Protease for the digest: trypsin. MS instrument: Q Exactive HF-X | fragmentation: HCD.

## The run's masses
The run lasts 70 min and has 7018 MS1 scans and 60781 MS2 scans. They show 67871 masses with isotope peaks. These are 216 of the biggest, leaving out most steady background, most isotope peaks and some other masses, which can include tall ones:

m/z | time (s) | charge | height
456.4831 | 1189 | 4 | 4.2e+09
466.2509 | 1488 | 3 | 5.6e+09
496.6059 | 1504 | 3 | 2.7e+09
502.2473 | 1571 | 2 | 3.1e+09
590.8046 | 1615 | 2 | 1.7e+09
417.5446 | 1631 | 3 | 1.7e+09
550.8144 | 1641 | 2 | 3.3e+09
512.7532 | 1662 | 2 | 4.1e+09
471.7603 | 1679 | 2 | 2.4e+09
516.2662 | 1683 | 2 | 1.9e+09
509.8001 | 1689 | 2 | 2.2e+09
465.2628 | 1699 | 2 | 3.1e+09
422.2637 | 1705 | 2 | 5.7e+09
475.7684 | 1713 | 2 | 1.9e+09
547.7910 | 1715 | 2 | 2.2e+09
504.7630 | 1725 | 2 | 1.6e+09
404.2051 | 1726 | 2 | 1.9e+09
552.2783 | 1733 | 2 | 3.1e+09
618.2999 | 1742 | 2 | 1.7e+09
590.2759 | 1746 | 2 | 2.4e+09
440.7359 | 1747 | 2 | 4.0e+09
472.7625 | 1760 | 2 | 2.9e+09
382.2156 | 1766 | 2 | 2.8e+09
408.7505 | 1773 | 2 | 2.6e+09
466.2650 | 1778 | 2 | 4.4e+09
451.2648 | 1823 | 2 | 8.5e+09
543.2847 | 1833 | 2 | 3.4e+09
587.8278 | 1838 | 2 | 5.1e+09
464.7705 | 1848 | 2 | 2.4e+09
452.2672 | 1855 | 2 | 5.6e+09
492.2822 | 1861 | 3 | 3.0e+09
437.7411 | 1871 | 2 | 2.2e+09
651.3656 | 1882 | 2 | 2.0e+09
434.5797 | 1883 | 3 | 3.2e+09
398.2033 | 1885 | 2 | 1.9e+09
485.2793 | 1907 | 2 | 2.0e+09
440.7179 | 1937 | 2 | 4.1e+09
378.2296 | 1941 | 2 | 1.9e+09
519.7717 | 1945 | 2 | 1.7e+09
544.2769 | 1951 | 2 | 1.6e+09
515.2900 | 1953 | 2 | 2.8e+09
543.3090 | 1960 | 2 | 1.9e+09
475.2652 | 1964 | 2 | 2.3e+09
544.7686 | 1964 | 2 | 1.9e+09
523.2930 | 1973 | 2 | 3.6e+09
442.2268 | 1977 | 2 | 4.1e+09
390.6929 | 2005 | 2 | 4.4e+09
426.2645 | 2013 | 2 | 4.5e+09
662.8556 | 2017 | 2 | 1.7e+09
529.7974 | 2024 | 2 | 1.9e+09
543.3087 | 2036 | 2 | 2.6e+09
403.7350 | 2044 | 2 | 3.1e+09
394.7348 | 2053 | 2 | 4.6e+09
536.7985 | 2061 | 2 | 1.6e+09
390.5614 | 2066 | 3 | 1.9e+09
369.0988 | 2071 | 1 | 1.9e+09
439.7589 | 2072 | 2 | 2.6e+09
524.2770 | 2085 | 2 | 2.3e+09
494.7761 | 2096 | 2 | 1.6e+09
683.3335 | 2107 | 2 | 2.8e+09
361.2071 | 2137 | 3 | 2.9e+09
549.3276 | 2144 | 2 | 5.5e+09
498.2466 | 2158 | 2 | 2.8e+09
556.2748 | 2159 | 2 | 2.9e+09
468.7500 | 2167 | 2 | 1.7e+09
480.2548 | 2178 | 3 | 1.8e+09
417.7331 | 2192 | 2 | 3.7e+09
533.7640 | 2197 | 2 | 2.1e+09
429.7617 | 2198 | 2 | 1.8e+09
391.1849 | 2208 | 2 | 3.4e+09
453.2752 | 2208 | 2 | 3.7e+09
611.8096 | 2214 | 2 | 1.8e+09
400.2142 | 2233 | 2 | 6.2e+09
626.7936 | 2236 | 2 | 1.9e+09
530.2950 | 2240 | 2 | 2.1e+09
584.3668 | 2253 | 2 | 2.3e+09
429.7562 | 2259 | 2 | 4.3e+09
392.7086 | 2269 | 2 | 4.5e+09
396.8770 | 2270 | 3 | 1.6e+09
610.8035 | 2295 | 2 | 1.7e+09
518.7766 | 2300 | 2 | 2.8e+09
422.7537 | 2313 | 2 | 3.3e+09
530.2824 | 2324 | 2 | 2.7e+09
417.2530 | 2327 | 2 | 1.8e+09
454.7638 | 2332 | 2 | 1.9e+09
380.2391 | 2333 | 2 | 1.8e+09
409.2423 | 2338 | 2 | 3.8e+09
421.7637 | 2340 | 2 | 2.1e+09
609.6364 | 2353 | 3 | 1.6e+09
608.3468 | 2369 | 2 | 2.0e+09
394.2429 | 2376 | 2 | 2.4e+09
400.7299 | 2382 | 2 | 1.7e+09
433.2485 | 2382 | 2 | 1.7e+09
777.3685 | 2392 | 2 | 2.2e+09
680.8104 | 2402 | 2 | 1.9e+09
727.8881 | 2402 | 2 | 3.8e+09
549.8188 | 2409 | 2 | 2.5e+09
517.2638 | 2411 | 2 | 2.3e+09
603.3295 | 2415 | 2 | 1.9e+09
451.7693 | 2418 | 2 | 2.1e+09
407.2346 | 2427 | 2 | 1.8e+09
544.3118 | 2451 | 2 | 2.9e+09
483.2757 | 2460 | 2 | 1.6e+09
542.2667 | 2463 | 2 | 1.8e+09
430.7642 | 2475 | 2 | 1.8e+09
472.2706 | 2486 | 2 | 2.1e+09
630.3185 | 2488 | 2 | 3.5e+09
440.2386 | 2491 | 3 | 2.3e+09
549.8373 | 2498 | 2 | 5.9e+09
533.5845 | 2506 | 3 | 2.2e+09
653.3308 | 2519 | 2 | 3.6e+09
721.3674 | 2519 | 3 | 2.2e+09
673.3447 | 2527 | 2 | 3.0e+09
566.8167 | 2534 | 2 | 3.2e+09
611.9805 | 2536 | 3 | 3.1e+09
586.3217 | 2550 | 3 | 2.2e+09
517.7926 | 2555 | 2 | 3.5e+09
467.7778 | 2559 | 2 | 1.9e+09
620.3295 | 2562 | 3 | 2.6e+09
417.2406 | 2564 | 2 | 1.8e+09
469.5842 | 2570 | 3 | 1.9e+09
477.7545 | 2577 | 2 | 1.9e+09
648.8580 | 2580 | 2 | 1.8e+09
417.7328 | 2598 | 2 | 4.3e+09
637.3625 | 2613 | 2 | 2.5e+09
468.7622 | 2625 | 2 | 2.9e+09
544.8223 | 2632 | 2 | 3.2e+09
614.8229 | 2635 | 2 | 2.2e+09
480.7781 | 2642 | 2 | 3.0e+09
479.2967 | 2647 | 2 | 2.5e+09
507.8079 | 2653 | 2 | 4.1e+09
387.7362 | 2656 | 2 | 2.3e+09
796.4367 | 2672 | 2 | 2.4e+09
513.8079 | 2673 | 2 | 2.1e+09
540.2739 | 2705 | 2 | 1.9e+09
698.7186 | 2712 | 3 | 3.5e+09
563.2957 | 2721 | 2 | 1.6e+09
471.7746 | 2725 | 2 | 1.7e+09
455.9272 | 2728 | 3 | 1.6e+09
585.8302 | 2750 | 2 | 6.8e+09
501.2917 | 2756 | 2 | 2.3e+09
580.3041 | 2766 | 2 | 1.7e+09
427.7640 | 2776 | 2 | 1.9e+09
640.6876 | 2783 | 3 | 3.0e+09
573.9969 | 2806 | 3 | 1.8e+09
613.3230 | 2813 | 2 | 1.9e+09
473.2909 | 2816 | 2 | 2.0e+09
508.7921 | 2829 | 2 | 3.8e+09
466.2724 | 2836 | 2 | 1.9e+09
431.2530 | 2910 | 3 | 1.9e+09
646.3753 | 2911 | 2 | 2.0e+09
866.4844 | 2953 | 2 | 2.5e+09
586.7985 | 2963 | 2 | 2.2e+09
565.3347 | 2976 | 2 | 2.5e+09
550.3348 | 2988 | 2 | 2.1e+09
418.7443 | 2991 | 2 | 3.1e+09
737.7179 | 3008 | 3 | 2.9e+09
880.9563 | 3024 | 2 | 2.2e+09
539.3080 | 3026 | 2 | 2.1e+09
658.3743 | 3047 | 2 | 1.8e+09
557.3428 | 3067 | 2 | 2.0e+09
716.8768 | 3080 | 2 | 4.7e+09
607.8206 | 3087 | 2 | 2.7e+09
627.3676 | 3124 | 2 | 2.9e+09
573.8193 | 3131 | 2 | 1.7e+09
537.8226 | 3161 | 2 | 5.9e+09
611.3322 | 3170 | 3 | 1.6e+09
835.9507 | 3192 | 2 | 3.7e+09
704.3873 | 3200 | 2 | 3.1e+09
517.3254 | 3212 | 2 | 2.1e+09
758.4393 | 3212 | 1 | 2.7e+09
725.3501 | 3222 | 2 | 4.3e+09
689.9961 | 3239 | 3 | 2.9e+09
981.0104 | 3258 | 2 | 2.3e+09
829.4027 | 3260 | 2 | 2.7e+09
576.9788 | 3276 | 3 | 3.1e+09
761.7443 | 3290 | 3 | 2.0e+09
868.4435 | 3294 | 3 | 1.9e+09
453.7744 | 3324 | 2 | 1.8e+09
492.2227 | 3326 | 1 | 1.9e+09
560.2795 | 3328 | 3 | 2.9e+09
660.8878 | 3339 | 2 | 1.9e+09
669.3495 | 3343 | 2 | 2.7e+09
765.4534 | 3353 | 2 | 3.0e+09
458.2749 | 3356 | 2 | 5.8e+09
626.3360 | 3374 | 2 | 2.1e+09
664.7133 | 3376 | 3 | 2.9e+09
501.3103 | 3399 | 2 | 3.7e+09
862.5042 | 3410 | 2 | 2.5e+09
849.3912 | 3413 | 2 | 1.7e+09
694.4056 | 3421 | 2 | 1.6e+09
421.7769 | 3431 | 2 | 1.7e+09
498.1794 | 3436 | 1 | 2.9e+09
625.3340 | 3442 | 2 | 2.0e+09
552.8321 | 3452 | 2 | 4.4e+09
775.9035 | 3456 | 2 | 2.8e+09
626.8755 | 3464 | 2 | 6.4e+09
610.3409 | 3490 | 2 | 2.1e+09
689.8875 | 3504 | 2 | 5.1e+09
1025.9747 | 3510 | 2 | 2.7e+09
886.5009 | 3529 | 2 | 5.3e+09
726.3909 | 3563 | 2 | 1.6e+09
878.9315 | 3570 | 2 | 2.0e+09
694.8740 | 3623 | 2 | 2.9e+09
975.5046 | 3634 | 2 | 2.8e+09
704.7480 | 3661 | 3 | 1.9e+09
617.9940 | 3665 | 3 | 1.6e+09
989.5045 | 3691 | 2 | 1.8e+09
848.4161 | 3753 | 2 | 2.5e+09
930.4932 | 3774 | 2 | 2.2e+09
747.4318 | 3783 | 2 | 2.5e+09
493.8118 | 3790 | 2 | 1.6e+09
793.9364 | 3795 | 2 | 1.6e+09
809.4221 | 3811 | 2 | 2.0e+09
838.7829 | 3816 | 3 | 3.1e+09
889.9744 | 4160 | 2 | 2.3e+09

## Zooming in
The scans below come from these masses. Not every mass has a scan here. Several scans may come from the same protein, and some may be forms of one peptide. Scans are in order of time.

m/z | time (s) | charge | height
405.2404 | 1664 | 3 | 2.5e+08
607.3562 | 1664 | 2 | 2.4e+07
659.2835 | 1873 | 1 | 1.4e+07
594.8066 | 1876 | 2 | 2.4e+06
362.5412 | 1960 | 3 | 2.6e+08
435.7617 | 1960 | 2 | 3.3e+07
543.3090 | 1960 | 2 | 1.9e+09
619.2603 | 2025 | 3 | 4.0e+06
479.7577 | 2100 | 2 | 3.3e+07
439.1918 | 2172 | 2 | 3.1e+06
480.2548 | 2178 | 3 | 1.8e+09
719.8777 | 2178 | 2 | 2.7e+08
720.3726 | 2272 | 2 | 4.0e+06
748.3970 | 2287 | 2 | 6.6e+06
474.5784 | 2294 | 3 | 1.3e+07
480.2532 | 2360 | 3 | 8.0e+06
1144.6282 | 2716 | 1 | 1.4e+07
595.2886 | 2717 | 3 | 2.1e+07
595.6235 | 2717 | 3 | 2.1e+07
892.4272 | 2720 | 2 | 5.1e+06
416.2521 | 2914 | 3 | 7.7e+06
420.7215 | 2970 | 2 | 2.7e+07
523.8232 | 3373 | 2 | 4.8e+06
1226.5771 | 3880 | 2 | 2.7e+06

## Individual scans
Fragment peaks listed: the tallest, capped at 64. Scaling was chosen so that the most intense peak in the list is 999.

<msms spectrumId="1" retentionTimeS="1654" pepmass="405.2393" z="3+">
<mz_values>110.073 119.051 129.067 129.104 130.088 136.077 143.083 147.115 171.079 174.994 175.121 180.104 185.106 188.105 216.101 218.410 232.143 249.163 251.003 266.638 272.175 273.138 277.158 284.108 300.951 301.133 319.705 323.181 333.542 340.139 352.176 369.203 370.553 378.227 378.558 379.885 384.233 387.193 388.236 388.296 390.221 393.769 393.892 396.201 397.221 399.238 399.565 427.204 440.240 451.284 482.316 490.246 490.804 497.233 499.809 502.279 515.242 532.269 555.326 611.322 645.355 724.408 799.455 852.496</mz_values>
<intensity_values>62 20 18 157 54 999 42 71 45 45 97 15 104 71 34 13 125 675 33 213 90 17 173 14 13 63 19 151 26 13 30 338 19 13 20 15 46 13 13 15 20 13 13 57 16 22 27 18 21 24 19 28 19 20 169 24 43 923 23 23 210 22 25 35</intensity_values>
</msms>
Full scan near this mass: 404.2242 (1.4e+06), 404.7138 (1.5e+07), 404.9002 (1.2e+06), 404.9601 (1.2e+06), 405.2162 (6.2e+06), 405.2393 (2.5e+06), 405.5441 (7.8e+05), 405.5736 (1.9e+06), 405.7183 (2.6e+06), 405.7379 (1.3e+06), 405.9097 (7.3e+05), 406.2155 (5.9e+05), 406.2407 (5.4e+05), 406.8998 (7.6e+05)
Best candidate: NTPDRLELKK
Confidence: very likely
Assigned peaks: 499.81 (y8^2) | 129.10 (y1-H2O) | 147.12 (y1) | 188.11 (a2) | 130.09 (y1-NH3) | 216.10 (b2) | 399.57 (parent-NH3^3) | 333.54 (y8^3) | 451.28 (y7^2) | 399.24 (parent-H2O^3) | 490.80 (y8-H2O^2) | 388.30 (y3) | 393.77 (y6^2)

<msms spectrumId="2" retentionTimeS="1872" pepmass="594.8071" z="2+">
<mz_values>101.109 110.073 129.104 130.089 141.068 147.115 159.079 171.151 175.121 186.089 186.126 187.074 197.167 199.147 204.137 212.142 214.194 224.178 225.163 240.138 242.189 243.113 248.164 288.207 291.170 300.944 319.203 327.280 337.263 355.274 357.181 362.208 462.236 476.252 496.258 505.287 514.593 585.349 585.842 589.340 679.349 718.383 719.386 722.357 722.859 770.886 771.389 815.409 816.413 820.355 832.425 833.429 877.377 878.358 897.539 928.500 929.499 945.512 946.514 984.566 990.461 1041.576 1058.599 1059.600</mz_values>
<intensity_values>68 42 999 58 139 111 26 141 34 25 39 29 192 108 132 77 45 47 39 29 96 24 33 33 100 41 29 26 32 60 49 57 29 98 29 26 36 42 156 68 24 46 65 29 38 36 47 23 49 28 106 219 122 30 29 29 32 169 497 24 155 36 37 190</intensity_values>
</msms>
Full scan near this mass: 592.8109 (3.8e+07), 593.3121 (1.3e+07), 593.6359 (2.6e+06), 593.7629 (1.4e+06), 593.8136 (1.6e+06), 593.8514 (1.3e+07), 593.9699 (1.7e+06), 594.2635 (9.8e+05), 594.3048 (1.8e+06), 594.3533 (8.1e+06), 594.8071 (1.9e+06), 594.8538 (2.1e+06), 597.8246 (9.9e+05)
Best candidate: VVLGNDETGER
Confidence: likely
Assigned peaks: 990.46 (y9) | 171.15 (a2) | 877.38 (y8) | 199.15 (b2) | 175.12 (y1) | 462.24 (y4) | 820.36 (y7)

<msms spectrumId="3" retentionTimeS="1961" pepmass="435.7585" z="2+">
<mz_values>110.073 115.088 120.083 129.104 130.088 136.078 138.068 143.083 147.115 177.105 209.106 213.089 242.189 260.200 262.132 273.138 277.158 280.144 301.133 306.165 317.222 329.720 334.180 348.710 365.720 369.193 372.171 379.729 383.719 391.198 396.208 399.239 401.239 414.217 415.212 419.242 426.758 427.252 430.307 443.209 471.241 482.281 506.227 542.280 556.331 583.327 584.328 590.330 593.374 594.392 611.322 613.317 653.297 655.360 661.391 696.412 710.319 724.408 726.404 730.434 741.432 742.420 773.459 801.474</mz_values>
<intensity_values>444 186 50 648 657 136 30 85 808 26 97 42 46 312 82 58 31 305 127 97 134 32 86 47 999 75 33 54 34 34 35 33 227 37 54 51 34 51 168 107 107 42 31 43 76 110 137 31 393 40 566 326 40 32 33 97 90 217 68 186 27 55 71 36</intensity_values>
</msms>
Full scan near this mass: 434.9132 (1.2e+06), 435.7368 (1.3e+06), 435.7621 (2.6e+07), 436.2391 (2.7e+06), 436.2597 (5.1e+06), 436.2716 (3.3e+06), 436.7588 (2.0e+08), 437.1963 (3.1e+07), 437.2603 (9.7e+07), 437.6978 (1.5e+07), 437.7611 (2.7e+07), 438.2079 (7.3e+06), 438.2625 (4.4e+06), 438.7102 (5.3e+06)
Best candidate: PDRLELK
Confidence: near certain
Assigned peaks: 147.12 (y1) | 130.09 (y1-NH3) | 129.10 (y1-H2O) | 611.32 (b5) | 260.20 (y2) | 724.41 (b6) | 583.33 (a5) | 306.17 (b5^2) | 696.41 (a6) | 369.19 (b3) | 773.46 (y6) | 427.25 (parent-NH3^2) | 242.19 (y2-H2O) | 482.28 (b4) | 213.09 (b2) | 426.76 (parent-H2O^2) | 399.24 (int. RLE) | 329.72 (y5^2)

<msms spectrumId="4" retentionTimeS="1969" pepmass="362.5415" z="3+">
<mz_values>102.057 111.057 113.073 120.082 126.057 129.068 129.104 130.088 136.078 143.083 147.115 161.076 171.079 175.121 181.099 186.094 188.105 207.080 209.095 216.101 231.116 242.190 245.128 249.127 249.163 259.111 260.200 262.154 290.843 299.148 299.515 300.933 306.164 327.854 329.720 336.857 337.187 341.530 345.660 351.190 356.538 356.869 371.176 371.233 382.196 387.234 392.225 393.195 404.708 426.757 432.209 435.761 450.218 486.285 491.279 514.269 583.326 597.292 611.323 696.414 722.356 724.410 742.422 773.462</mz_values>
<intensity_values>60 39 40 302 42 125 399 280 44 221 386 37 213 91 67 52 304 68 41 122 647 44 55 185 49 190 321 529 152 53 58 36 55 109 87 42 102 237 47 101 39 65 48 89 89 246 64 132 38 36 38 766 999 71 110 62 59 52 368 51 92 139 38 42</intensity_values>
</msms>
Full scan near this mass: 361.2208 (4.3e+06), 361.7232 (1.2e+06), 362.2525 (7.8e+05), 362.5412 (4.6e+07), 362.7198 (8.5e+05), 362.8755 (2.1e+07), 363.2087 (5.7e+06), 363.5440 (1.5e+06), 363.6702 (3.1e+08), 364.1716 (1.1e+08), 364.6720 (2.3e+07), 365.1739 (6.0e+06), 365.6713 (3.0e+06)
Compared with scan 1, the neutral mass is about 128.09 Da lighter. The peaks in common include scan 1's b2 and y1. Shifted by that mass, divided by the ion's charge: scan 1's y3 to 260.20 (y2 here), y6^2 to 329.72 (y5^2 here), y7^2 to 387.23 (y6^2 here), y8^2 to 435.76 (y7^2 here), y8^3 to 290.84 (y7^3 here).
Best candidate: NTPDRLELK
Confidence: near certain
Assigned peaks: 435.76 (y7^2) | 129.10 (y1-H2O) | 147.12 (y1) | 611.32 (int. PDRLE) | 260.20 (y2) | 188.11 (a2) | 130.09 (y1-NH3) | 387.23 (y6^2) | 290.84 (y7^3) | 724.41 (int. PDRLEL) | 216.10 (b2) | 371.23 (y3-H2O) | 329.72 (y5^2) | 486.29 (y8^2) | 356.87 (parent-NH3^3) | 514.27 (int. DRLE) | 102.06 (imm(E)) | 242.19 (y2-H2O) | 773.46 (y6) | 356.54 (parent-H2O^3) | 404.71 (b7-H2O^2) | 426.76 (y7-H2O^2)

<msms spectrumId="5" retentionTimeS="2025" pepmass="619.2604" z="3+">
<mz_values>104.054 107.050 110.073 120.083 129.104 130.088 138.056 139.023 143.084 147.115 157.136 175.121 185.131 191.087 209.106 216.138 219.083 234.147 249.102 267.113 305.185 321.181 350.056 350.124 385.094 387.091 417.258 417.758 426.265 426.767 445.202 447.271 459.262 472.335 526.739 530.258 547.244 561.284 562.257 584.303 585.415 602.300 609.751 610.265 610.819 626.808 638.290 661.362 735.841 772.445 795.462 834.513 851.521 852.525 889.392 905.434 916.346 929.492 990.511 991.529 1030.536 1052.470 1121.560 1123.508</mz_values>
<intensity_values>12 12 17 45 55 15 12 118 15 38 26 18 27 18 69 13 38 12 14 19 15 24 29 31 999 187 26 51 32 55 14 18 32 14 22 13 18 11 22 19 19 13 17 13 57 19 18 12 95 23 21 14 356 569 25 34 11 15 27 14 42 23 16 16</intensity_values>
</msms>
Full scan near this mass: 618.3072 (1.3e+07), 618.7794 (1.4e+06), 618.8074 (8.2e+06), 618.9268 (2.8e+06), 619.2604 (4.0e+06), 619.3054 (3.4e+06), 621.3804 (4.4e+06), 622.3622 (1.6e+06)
Best candidate: no confident match

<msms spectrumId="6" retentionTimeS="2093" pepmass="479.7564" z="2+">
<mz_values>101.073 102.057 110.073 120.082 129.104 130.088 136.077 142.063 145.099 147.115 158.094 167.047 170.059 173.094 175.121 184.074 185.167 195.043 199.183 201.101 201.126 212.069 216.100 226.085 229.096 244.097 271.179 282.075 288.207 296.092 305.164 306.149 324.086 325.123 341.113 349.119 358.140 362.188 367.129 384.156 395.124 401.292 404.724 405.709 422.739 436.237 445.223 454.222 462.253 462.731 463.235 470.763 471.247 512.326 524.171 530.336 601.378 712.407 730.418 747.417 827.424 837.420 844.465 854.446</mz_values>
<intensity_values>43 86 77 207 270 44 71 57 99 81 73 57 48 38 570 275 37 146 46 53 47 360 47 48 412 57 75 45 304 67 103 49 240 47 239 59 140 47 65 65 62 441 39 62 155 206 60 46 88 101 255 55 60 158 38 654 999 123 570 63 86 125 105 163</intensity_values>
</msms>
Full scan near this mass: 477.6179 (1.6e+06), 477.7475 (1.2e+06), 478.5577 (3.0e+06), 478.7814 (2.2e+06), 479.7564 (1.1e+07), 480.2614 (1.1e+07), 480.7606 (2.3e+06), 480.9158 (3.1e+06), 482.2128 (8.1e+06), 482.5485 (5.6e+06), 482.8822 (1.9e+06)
Best candidate: NNEAEILR
Confidence: near certain
Assigned peaks: 601.38 (y5) | 530.34 (y4) | 175.12 (y1) | 730.42 (y6) | 401.29 (y3) | 229.10 (b2) | 212.07 (b2-NH3) | 288.21 (y2) | 341.11 (b3-NH3) | 512.33 (y4-H2O) | 422.74 (y7^2) | 358.14 (b3) | 712.41 (y6-H2O) | 844.47 (y7) | 102.06 (imm(E)) | 271.18 (y2-NH3) | 158.09 (y1-NH3) | 471.25 (parent-NH3^2) | 244.10 (int. NE) | 201.10 (a2) | 226.09 (int. NE-H2O) | 216.10 (int. NE-CO)

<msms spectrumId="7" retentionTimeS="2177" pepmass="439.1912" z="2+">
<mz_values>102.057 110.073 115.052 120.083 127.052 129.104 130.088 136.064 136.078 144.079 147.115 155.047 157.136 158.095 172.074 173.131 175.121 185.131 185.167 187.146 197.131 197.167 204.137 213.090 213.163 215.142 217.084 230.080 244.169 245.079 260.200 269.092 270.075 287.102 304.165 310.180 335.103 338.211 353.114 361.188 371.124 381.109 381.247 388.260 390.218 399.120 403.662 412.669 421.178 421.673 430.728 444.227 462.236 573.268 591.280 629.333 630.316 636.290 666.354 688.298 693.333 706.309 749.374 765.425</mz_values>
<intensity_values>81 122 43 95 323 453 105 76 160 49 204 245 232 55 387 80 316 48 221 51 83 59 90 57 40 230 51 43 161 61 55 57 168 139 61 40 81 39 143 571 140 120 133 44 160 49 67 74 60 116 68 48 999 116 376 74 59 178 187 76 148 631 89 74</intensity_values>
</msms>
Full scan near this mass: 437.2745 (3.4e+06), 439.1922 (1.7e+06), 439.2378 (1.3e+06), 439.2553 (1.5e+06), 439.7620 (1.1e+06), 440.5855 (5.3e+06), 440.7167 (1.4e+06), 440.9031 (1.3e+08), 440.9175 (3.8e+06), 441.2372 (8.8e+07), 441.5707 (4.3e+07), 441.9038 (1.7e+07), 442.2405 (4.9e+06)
Best candidate: GNDETGER
Confidence: near certain
Assigned peaks: 462.24 (y4) | 706.31 (y6) | 361.19 (y3) | 172.07 (b2) | 591.28 (y5) | 175.12 (y1) | 155.05 (b2-NH3) | 270.08 (b3-NH3) | 287.10 (b3) | 573.27 (y5-H2O) | 102.06 (imm(E)) | 688.30 (y6-H2O) | 304.17 (y2) | 245.08 (int. DE) | 269.09 (b3-H2O) | 158.10 (y1-NH3) | 217.08 (int. DE-CO) | 144.08 (a2) | 399.12 (b4-NH3) | 444.23 (y4-H2O) | 230.08 (int. ND)

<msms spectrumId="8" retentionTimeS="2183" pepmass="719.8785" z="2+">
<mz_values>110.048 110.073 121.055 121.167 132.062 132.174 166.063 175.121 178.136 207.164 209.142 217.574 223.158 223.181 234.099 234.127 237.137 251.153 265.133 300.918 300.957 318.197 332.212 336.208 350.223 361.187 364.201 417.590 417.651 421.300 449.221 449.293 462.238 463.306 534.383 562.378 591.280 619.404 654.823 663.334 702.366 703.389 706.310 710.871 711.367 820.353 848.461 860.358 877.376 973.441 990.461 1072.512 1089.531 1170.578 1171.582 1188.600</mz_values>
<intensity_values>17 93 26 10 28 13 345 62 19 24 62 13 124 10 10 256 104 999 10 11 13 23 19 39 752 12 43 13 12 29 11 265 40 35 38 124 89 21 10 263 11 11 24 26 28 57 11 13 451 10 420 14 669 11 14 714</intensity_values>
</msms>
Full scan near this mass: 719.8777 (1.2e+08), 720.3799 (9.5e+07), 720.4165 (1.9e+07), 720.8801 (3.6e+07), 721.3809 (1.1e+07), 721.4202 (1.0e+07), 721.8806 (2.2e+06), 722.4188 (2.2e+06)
Compared with scan 7, this peptide measures about 561.37 Da heavier. Recurring here: scan 7's y1, y3, y4, y5 and y6.
Best candidate: IHVVLGNDETGER
Confidence: near certain
Assigned peaks: 251.15 (b2) | 350.22 (b3) | 1188.60 (y11) | 1089.53 (y10) | 877.38 (y8) | 990.46 (y9) | 449.29 (b4) | 663.33 (y12^2) | 562.38 (b5) | 223.16 (a2) | 237.14 (int. HV) | 110.07 (imm(H)) | 591.28 (y5) | 175.12 (y1) | 209.14 (int. HV-CO) | 820.35 (y7) | 462.24 (y4) | 336.21 (int. HVV) | 534.38 (a5) | 421.30 (a4) | 711.37 (parent-NH3^2) | 710.87 (parent-H2O^2) | 706.31 (y6) | 619.40 (b6) | 332.21 (b3-H2O) | 1072.51 (y10-NH3) | 1171.58 (y11-NH3) | 361.19 (y3) | 654.82 (y12-NH3^2) | 973.44 (y9-NH3)

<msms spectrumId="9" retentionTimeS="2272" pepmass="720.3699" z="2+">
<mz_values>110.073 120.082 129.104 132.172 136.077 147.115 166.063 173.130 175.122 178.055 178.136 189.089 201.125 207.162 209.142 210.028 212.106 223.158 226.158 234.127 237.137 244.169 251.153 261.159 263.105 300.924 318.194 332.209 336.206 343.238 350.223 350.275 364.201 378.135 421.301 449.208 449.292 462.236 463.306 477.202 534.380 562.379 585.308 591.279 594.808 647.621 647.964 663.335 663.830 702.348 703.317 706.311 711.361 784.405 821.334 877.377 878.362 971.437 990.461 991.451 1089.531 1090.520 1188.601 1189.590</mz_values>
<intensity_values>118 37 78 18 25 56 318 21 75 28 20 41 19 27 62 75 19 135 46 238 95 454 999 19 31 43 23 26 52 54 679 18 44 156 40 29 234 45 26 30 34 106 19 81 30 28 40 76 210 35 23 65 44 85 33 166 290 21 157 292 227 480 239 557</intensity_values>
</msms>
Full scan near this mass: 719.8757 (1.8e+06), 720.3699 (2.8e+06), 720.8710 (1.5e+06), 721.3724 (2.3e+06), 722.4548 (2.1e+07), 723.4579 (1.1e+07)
Relative to scan 8, this peptide measures about 0.98 Da heavier. The peaks in common include scan 8's b2, b3, b4, b5, y1, y4, y5 and y6. Shifted by that mass: scan 8's y7 to 821.33, y8 to 878.36, y9 to 991.45, y10 to 1090.52, y11 to 1189.59.
Best candidate: IHVVLGN(+0.98)DETGER
Confidence: near certain
Assigned peaks: 251.15 (b2) | 350.22 (b3) | 1189.59 (y11) | 1090.52 (y10) | 991.45 (y9) | 878.36 (y8) | 449.29 (b4) | 663.83 (y12^2) | 223.16 (a2) | 110.07 (imm(H)) | 562.38 (b5) | 237.14 (int. HV) | 591.28 (y5) | 175.12 (y1) | 706.31 (y6) | 209.14 (int. HV-CO) | 336.21 (int. HVV) | 462.24 (y4) | 711.36 (parent-H2O^2) | 421.30 (a4) | 534.38 (a5) | 821.33 (y7) | 332.21 (b3-H2O)

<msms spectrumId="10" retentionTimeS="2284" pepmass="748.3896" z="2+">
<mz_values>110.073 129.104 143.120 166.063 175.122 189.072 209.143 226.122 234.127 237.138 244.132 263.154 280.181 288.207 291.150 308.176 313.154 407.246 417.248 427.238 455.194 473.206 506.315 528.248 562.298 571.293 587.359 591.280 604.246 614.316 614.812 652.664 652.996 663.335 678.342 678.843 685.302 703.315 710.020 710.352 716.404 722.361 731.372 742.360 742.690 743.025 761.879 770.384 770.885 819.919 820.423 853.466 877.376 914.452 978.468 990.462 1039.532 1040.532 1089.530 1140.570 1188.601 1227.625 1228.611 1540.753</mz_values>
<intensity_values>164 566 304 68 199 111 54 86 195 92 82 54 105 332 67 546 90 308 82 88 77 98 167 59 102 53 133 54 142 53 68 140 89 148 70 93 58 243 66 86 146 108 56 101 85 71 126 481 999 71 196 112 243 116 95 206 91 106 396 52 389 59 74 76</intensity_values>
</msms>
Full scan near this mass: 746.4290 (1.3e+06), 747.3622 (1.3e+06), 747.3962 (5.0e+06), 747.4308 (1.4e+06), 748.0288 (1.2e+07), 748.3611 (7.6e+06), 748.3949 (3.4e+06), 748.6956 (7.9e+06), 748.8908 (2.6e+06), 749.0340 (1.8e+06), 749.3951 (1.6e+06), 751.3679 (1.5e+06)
Compared with scan 8, this peptide measures about 57.02 Da heavier. Recurring here: that scan's y1, y5, y8, y9, y10, y11 and y12^2. Moved by the same mass: that scan's b2 to 308.18, b3 to 407.25, b4 to 506.32.
Best candidate: (+57.02)-IHVVLGNDETGER
Confidence: likely
Runners-up: IH(+57.02)VVLGNDETGER [long shot]
The fragments leave the site open.
Assigned peaks, assuming the first: 308.18 (b2) | 1089.53 (y10) | 1188.60 (y11) | 407.25 (b3) | 143.12 (a1) | 877.38 (y8) | 990.46 (y9) | 175.12 (y1) | 506.32 (b4) | 110.07 (imm(H)) | 663.34 (y12^2) | 280.18 (a2) | 591.28 (y5)

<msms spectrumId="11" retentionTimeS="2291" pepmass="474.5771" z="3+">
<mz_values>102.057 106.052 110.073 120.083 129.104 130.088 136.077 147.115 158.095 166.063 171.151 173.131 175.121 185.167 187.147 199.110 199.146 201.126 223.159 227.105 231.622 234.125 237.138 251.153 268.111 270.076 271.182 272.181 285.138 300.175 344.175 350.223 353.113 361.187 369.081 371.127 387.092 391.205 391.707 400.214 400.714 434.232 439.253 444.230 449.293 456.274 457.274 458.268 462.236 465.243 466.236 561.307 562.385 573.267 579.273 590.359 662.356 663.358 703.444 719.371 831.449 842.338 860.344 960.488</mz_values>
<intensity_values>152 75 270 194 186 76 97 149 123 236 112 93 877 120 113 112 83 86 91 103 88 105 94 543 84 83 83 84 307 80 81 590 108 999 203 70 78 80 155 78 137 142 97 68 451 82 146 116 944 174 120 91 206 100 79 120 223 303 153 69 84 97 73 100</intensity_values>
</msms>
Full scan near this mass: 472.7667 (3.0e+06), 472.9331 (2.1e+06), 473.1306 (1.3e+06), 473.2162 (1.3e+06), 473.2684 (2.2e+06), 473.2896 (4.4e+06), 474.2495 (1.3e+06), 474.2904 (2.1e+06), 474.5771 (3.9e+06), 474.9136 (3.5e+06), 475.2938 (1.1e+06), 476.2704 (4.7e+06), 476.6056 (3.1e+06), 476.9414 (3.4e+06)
Relative to scan 8, the neutral mass is about 17.03 Da lighter. Shared peaks include scan 8's b2, b3, b4, y1, y3 and y4. Shifted by that mass: that scan's y8 to 860.34.
Best candidate: IHVVLGN(-17.03)DETGER
Confidence: likely
Assigned peaks: 361.19 (y3) | 462.24 (y4) | 175.12 (y1) | 350.22 (b3) | 251.15 (b2) | 449.29 (b4) | 110.07 (imm(H)) | 102.06 (imm(E)) | 158.10 (y1-NH3) | 171.15 (int. VV-CO) | 573.27 (y5-H2O) | 960.49 (b9) | 842.34 (y8-H2O) | 237.14 (int. HV) | 223.16 (a2) | 231.62 (y4^2) | 831.45 (b8) | 199.15 (int. VV) | 270.08 (int. GN(-17.03)D) | 860.34 (y8) | 444.23 (y4-H2O)

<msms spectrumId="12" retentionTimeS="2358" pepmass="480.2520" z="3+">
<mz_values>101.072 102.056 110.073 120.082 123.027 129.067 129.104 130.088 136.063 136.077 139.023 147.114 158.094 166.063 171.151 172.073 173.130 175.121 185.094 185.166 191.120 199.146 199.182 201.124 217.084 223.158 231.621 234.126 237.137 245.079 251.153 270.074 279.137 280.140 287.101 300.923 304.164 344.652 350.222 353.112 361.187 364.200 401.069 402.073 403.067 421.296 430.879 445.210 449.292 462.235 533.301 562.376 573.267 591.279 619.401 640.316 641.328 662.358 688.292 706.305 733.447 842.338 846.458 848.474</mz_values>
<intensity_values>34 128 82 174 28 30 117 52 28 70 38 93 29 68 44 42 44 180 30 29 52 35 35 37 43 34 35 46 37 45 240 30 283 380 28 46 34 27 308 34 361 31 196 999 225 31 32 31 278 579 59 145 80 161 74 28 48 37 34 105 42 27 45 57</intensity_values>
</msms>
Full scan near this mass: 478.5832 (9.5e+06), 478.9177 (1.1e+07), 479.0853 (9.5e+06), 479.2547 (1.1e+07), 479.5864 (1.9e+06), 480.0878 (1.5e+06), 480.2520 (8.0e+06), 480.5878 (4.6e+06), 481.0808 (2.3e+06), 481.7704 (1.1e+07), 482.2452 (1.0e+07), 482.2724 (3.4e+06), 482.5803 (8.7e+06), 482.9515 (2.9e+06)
Same neutral mass as scan 8, at another charge, but 3 min later. The peaks in common include that scan's b4, b5, b6, y1, y3, y4, y5 and y6.
Best candidate: IHVVLGNDETGER
Confidence: near certain
Assigned peaks: 462.24 (y4) | 361.19 (y3) | 350.22 (b3) | 449.29 (b4) | 251.15 (b2) | 175.12 (y1) | 591.28 (y5) | 562.38 (b5) | 102.06 (imm(E)) | 706.31 (y6) | 110.07 (imm(H)) | 573.27 (y5-H2O) | 619.40 (b6) | 848.47 (b8) | 245.08 (int. DE) | 171.15 (int. VV-CO) | 217.08 (int. DE-CO) | 172.07 (int. GN) | 733.45 (b7) | 237.14 (int. HV) | 199.15 (int. VV) | 231.62 (y4^2) | 304.16 (y2) | 688.29 (y6-H2O) | 223.16 (a2) | 421.30 (a4) | 445.21 (y4-NH3) | 158.09 (y1-NH3) | 287.10 (int. GND) | 344.65 (y6-H2O^2)

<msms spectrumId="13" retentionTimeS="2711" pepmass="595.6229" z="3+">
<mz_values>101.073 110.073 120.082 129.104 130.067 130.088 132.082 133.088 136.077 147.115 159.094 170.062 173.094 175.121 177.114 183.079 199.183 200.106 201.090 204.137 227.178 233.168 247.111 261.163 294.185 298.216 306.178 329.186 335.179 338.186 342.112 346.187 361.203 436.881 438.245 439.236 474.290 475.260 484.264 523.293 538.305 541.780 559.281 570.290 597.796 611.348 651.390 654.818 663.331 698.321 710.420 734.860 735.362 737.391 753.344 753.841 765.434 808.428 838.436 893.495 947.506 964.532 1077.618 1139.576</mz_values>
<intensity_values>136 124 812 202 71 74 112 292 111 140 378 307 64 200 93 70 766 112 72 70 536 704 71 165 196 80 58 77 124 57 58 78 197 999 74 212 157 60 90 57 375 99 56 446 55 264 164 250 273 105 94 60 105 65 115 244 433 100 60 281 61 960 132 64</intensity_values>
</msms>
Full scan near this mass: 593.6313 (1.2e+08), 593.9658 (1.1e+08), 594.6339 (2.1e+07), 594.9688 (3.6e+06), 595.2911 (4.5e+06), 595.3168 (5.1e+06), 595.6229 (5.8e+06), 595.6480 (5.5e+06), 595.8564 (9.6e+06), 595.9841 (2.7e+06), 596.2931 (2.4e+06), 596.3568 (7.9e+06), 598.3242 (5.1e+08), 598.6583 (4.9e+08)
Best candidate: FIQYDDGHASENIFK with an M+1 precursor
Confidence: very likely
Assigned peaks: 120.08 (imm(F)) | 233.17 (a2) | 753.84 (y13-NH3^2) | 129.10 (y1-H2O) | 294.19 (y2) | 261.16 (b2) | 147.12 (y1) | 101.07 (imm(Q)) | 110.07 (imm(H)) | 753.34 (y13-H2O^2) | 136.08 (imm(Y)) | 698.32 (y12^2) | 808.43 (y7) | 130.09 (y1-NH3) | 204.14 (y3^2) | 737.39 (y6)

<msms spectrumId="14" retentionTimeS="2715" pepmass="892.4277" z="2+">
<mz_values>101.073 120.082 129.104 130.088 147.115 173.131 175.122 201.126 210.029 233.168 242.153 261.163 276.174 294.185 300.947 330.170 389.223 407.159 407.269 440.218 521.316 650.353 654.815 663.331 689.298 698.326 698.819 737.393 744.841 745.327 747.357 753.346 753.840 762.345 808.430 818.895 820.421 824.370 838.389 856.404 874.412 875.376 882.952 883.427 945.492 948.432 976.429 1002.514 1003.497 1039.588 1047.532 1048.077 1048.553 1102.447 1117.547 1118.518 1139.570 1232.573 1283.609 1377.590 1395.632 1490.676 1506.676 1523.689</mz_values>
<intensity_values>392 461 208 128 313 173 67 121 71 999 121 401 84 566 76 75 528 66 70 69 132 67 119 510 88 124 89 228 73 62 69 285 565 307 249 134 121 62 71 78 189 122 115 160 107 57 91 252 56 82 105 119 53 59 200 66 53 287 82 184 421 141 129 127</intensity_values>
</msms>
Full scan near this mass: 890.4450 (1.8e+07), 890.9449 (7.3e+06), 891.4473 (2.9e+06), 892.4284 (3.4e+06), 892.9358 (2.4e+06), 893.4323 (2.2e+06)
Best candidate: FIQYDDGHASENIFK
Confidence: near certain
Assigned peaks: 233.17 (a2) | 294.19 (y2) | 753.84 (y13-NH3^2) | 389.22 (b3) | 120.08 (imm(F)) | 1395.63 (y12) | 261.16 (b2) | 101.07 (imm(Q)) | 147.12 (y1) | 762.35 (y13^2) | 1232.57 (y11) | 753.35 (y13-H2O^2) | 1002.51 (y9) | 808.43 (y7) | 737.39 (y6) | 129.10 (y1-H2O) | 1117.55 (y10) | 1377.59 (b12) | 883.43 (parent-H2O^2) | 1490.68 (b13) | 818.90 (y14^2) | 521.32 (y4) | 1506.68 (y13-NH3) | 130.09 (y1-NH3) | 1523.69 (y13) | 698.33 (y12^2) | 242.15 (int. IQ) | 945.49 (y8) | 976.43 (b8) | 689.30 (b12^2) | 276.17 (y2-H2O) | 407.27 (y3) | 650.35 (y5) | 407.16 (int. QYD) | 948.43 (a8)

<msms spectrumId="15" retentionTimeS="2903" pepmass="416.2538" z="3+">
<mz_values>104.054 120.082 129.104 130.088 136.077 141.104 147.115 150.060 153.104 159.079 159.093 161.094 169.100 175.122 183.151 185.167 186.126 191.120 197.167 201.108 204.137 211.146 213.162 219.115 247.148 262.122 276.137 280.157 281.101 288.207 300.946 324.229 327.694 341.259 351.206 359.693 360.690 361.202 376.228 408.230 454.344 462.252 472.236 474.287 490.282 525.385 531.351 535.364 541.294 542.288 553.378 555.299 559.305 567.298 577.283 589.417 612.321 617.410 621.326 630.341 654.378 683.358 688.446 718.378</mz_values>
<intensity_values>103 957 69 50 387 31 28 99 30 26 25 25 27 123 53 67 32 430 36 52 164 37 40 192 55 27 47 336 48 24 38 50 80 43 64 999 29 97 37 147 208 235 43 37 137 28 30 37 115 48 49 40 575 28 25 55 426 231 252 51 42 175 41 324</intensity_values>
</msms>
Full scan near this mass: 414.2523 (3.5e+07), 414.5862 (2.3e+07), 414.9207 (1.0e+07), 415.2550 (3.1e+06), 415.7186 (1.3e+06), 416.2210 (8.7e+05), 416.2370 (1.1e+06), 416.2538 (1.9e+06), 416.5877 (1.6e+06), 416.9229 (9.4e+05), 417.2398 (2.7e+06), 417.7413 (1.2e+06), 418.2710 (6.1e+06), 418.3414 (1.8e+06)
Best candidate: KLVLYAPTWR
Confidence: likely
Runners-up: KIVLYAPTWR [long shot]
The I/L forms fit the peaks equally well.
Assigned peaks, assuming the first: 559.31 (y4) | 136.08 (imm(Y)) | 280.16 (y4^2) | 462.25 (y3) | 617.41 (b5) | 454.34 (b4) | 175.12 (y1) | 541.29 (y4-H2O) | 361.20 (y2) | 589.42 (a5) | 630.34 (y5) | 324.23 (b3-NH3) | 341.26 (b3) | 688.45 (b6) | 376.23 (int. VLY) | 159.09 (imm(W))

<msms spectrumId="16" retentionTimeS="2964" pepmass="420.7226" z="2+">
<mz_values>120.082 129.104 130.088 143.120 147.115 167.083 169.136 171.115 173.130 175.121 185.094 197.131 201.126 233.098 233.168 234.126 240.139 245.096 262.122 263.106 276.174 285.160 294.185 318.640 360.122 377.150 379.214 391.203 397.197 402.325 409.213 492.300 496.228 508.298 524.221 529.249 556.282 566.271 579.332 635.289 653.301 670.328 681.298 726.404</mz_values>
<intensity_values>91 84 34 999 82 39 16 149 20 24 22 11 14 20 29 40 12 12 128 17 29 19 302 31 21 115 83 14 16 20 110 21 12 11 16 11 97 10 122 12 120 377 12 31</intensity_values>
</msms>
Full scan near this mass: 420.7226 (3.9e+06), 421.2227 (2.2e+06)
Best candidate: GLNFDFK
Confidence: near certain
Assigned peaks: 143.12 (a2) | 670.33 (y5) | 294.19 (y2) | 171.12 (b2) | 262.12 (int. NF) | 653.30 (y5-NH3) | 377.15 (int. NFD) | 409.21 (y3) | 556.28 (y4) | 120.08 (imm(F)) | 129.10 (y1-H2O) | 147.12 (y1) | 234.13 (int. NF-CO) | 130.09 (y1-NH3) | 276.17 (y2-H2O) | 285.16 (b3) | 263.11 (int. FD) | 524.22 (int. NFDF) | 391.20 (y3-H2O) | 529.25 (b5-H2O)

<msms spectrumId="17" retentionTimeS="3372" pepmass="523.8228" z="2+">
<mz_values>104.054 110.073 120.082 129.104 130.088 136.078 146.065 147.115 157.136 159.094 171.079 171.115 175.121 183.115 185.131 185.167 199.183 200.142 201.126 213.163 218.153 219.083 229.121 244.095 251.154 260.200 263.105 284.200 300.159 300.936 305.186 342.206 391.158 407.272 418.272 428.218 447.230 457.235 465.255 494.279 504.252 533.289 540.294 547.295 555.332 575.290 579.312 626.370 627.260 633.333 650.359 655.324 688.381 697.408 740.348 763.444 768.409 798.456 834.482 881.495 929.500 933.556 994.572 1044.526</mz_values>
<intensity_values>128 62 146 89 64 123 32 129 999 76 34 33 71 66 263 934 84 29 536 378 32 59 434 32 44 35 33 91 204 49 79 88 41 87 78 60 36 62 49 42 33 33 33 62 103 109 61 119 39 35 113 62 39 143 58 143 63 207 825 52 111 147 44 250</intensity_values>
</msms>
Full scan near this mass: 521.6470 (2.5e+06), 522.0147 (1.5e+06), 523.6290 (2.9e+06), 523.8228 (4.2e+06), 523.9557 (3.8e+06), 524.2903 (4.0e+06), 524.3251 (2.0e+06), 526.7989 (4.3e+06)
Best candidate: IVALQDFIK
Confidence: near certain
Assigned peaks: 185.17 (a2) | 834.48 (y7) | 213.16 (b2) | 933.56 (y8) | 120.08 (imm(F)) | 763.44 (y6) | 147.12 (y1) | 650.36 (y5) | 284.20 (b3) | 129.10 (y1-H2O) | 407.27 (y3) | 130.09 (y1-NH3) | 428.22 (int. ALQD) | 633.33 (y5-NH3) | 260.20 (y2) | 504.25 (int. LQDF)
Probably co-isolated: AIDLLDMTAAHLSAK/3 at m/z 523.96, with 185.13 (b2) | 218.15 (y2) | 300.16 (b3) | 305.19 (y3) | 418.27 (y4) | 555.33 (y5) | 626.37 (y6) | 697.41 (y7) | 798.46 (y8) | 929.50 (y9) | 1044.53 (y10)

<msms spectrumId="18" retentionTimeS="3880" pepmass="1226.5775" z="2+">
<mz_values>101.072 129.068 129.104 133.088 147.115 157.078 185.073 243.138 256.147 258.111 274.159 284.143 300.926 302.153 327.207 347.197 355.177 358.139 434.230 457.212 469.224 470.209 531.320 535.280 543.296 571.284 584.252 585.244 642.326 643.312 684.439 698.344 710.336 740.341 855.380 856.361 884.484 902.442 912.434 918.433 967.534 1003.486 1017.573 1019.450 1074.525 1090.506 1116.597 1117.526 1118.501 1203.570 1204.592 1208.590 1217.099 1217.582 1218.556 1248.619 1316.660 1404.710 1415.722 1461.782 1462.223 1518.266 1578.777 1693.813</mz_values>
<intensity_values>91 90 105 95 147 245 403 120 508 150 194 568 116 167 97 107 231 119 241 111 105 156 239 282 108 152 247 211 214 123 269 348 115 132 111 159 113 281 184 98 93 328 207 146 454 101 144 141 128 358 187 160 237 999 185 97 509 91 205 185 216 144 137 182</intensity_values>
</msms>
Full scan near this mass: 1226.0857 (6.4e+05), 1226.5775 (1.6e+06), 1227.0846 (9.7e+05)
Best candidate: unassigned

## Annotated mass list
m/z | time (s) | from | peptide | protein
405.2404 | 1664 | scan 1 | NTPDRLELKK | rpmG
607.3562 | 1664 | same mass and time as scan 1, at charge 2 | NTPDRLELKK | rpmG
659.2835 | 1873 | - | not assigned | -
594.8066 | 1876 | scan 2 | VVLGNDETGER (uncertain) | rpmG, if the peptide is right
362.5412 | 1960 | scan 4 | NTPDRLELK | rpmG
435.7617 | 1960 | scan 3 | PDRLELK | rpmG
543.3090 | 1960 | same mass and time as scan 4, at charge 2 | NTPDRLELK | rpmG
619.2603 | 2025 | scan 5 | not assigned | -
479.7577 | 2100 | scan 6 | NNEAEILR | Bifunctional glycosyltransferase family 2 protein/CDP-glycerol:glycerophosphate glycerophosphotransferase (A0AB35G1R0)
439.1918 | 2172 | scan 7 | GNDETGER | rpmG
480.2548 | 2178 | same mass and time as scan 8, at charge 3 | IHVVLGNDETGER | rpmG
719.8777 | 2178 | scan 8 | IHVVLGNDETGER | rpmG
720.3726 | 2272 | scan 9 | IHVVLGN(+0.98)DETGER | rpmG
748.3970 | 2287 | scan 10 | (+57.02)-IHVVLGNDETGER (uncertain) | rpmG, if the peptide is right
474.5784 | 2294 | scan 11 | IHVVLGN(-17.03)DETGER (uncertain) | rpmG, if the peptide is right
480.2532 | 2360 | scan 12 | IHVVLGNDETGER | rpmG
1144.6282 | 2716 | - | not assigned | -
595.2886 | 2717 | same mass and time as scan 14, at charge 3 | FIQYDDGHASENIFK | Bifunctional glycosyltransferase family 2 protein/CDP-glycerol:glycerophosphate glycerophosphotransferase (A0AB35G1R0)
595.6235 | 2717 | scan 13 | FIQYDDGHASENIFK with an M+1 precursor | Bifunctional glycosyltransferase family 2 protein/CDP-glycerol:glycerophosphate glycerophosphotransferase (A0AB35G1R0)
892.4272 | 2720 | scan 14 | FIQYDDGHASENIFK | Bifunctional glycosyltransferase family 2 protein/CDP-glycerol:glycerophosphate glycerophosphotransferase (A0AB35G1R0)
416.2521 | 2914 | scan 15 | KLVLYAPTWR (I or L uncertain) | Bifunctional glycosyltransferase family 2 protein/CDP-glycerol:glycerophosphate glycerophosphotransferase (A0AB35G1R0)
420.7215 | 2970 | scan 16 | GLNFDFK | Bifunctional glycosyltransferase family 2 protein/CDP-glycerol:glycerophosphate glycerophosphotransferase (A0AB35G1R0)
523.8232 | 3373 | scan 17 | IVALQDFIK | Amino acid biosynthesis protein (A0AB35G0N8)
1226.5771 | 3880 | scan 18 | not assigned | -

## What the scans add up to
- Scans 1, 3, 4, 7, 8, 9 and 12: 5 peptides of Large ribosomal subunit protein bL33 (rpmG, A0AB35FXF1). These scans cover residues 3-15 and 25-34 of its 49 residues. Scans 2, 10 and 11 may belong here too.
- Scans 6, 13, 14, 15 and 16: 4 peptides of Bifunctional glycosyltransferase family 2 protein/CDP-glycerol:glycerophosphate glycerophosphotransferase (KII88_09650, A0AB35G1R0). These scans cover residues 992-999, 1011-1020, 1117-1123 and 1162-1176 of its 1184 residues.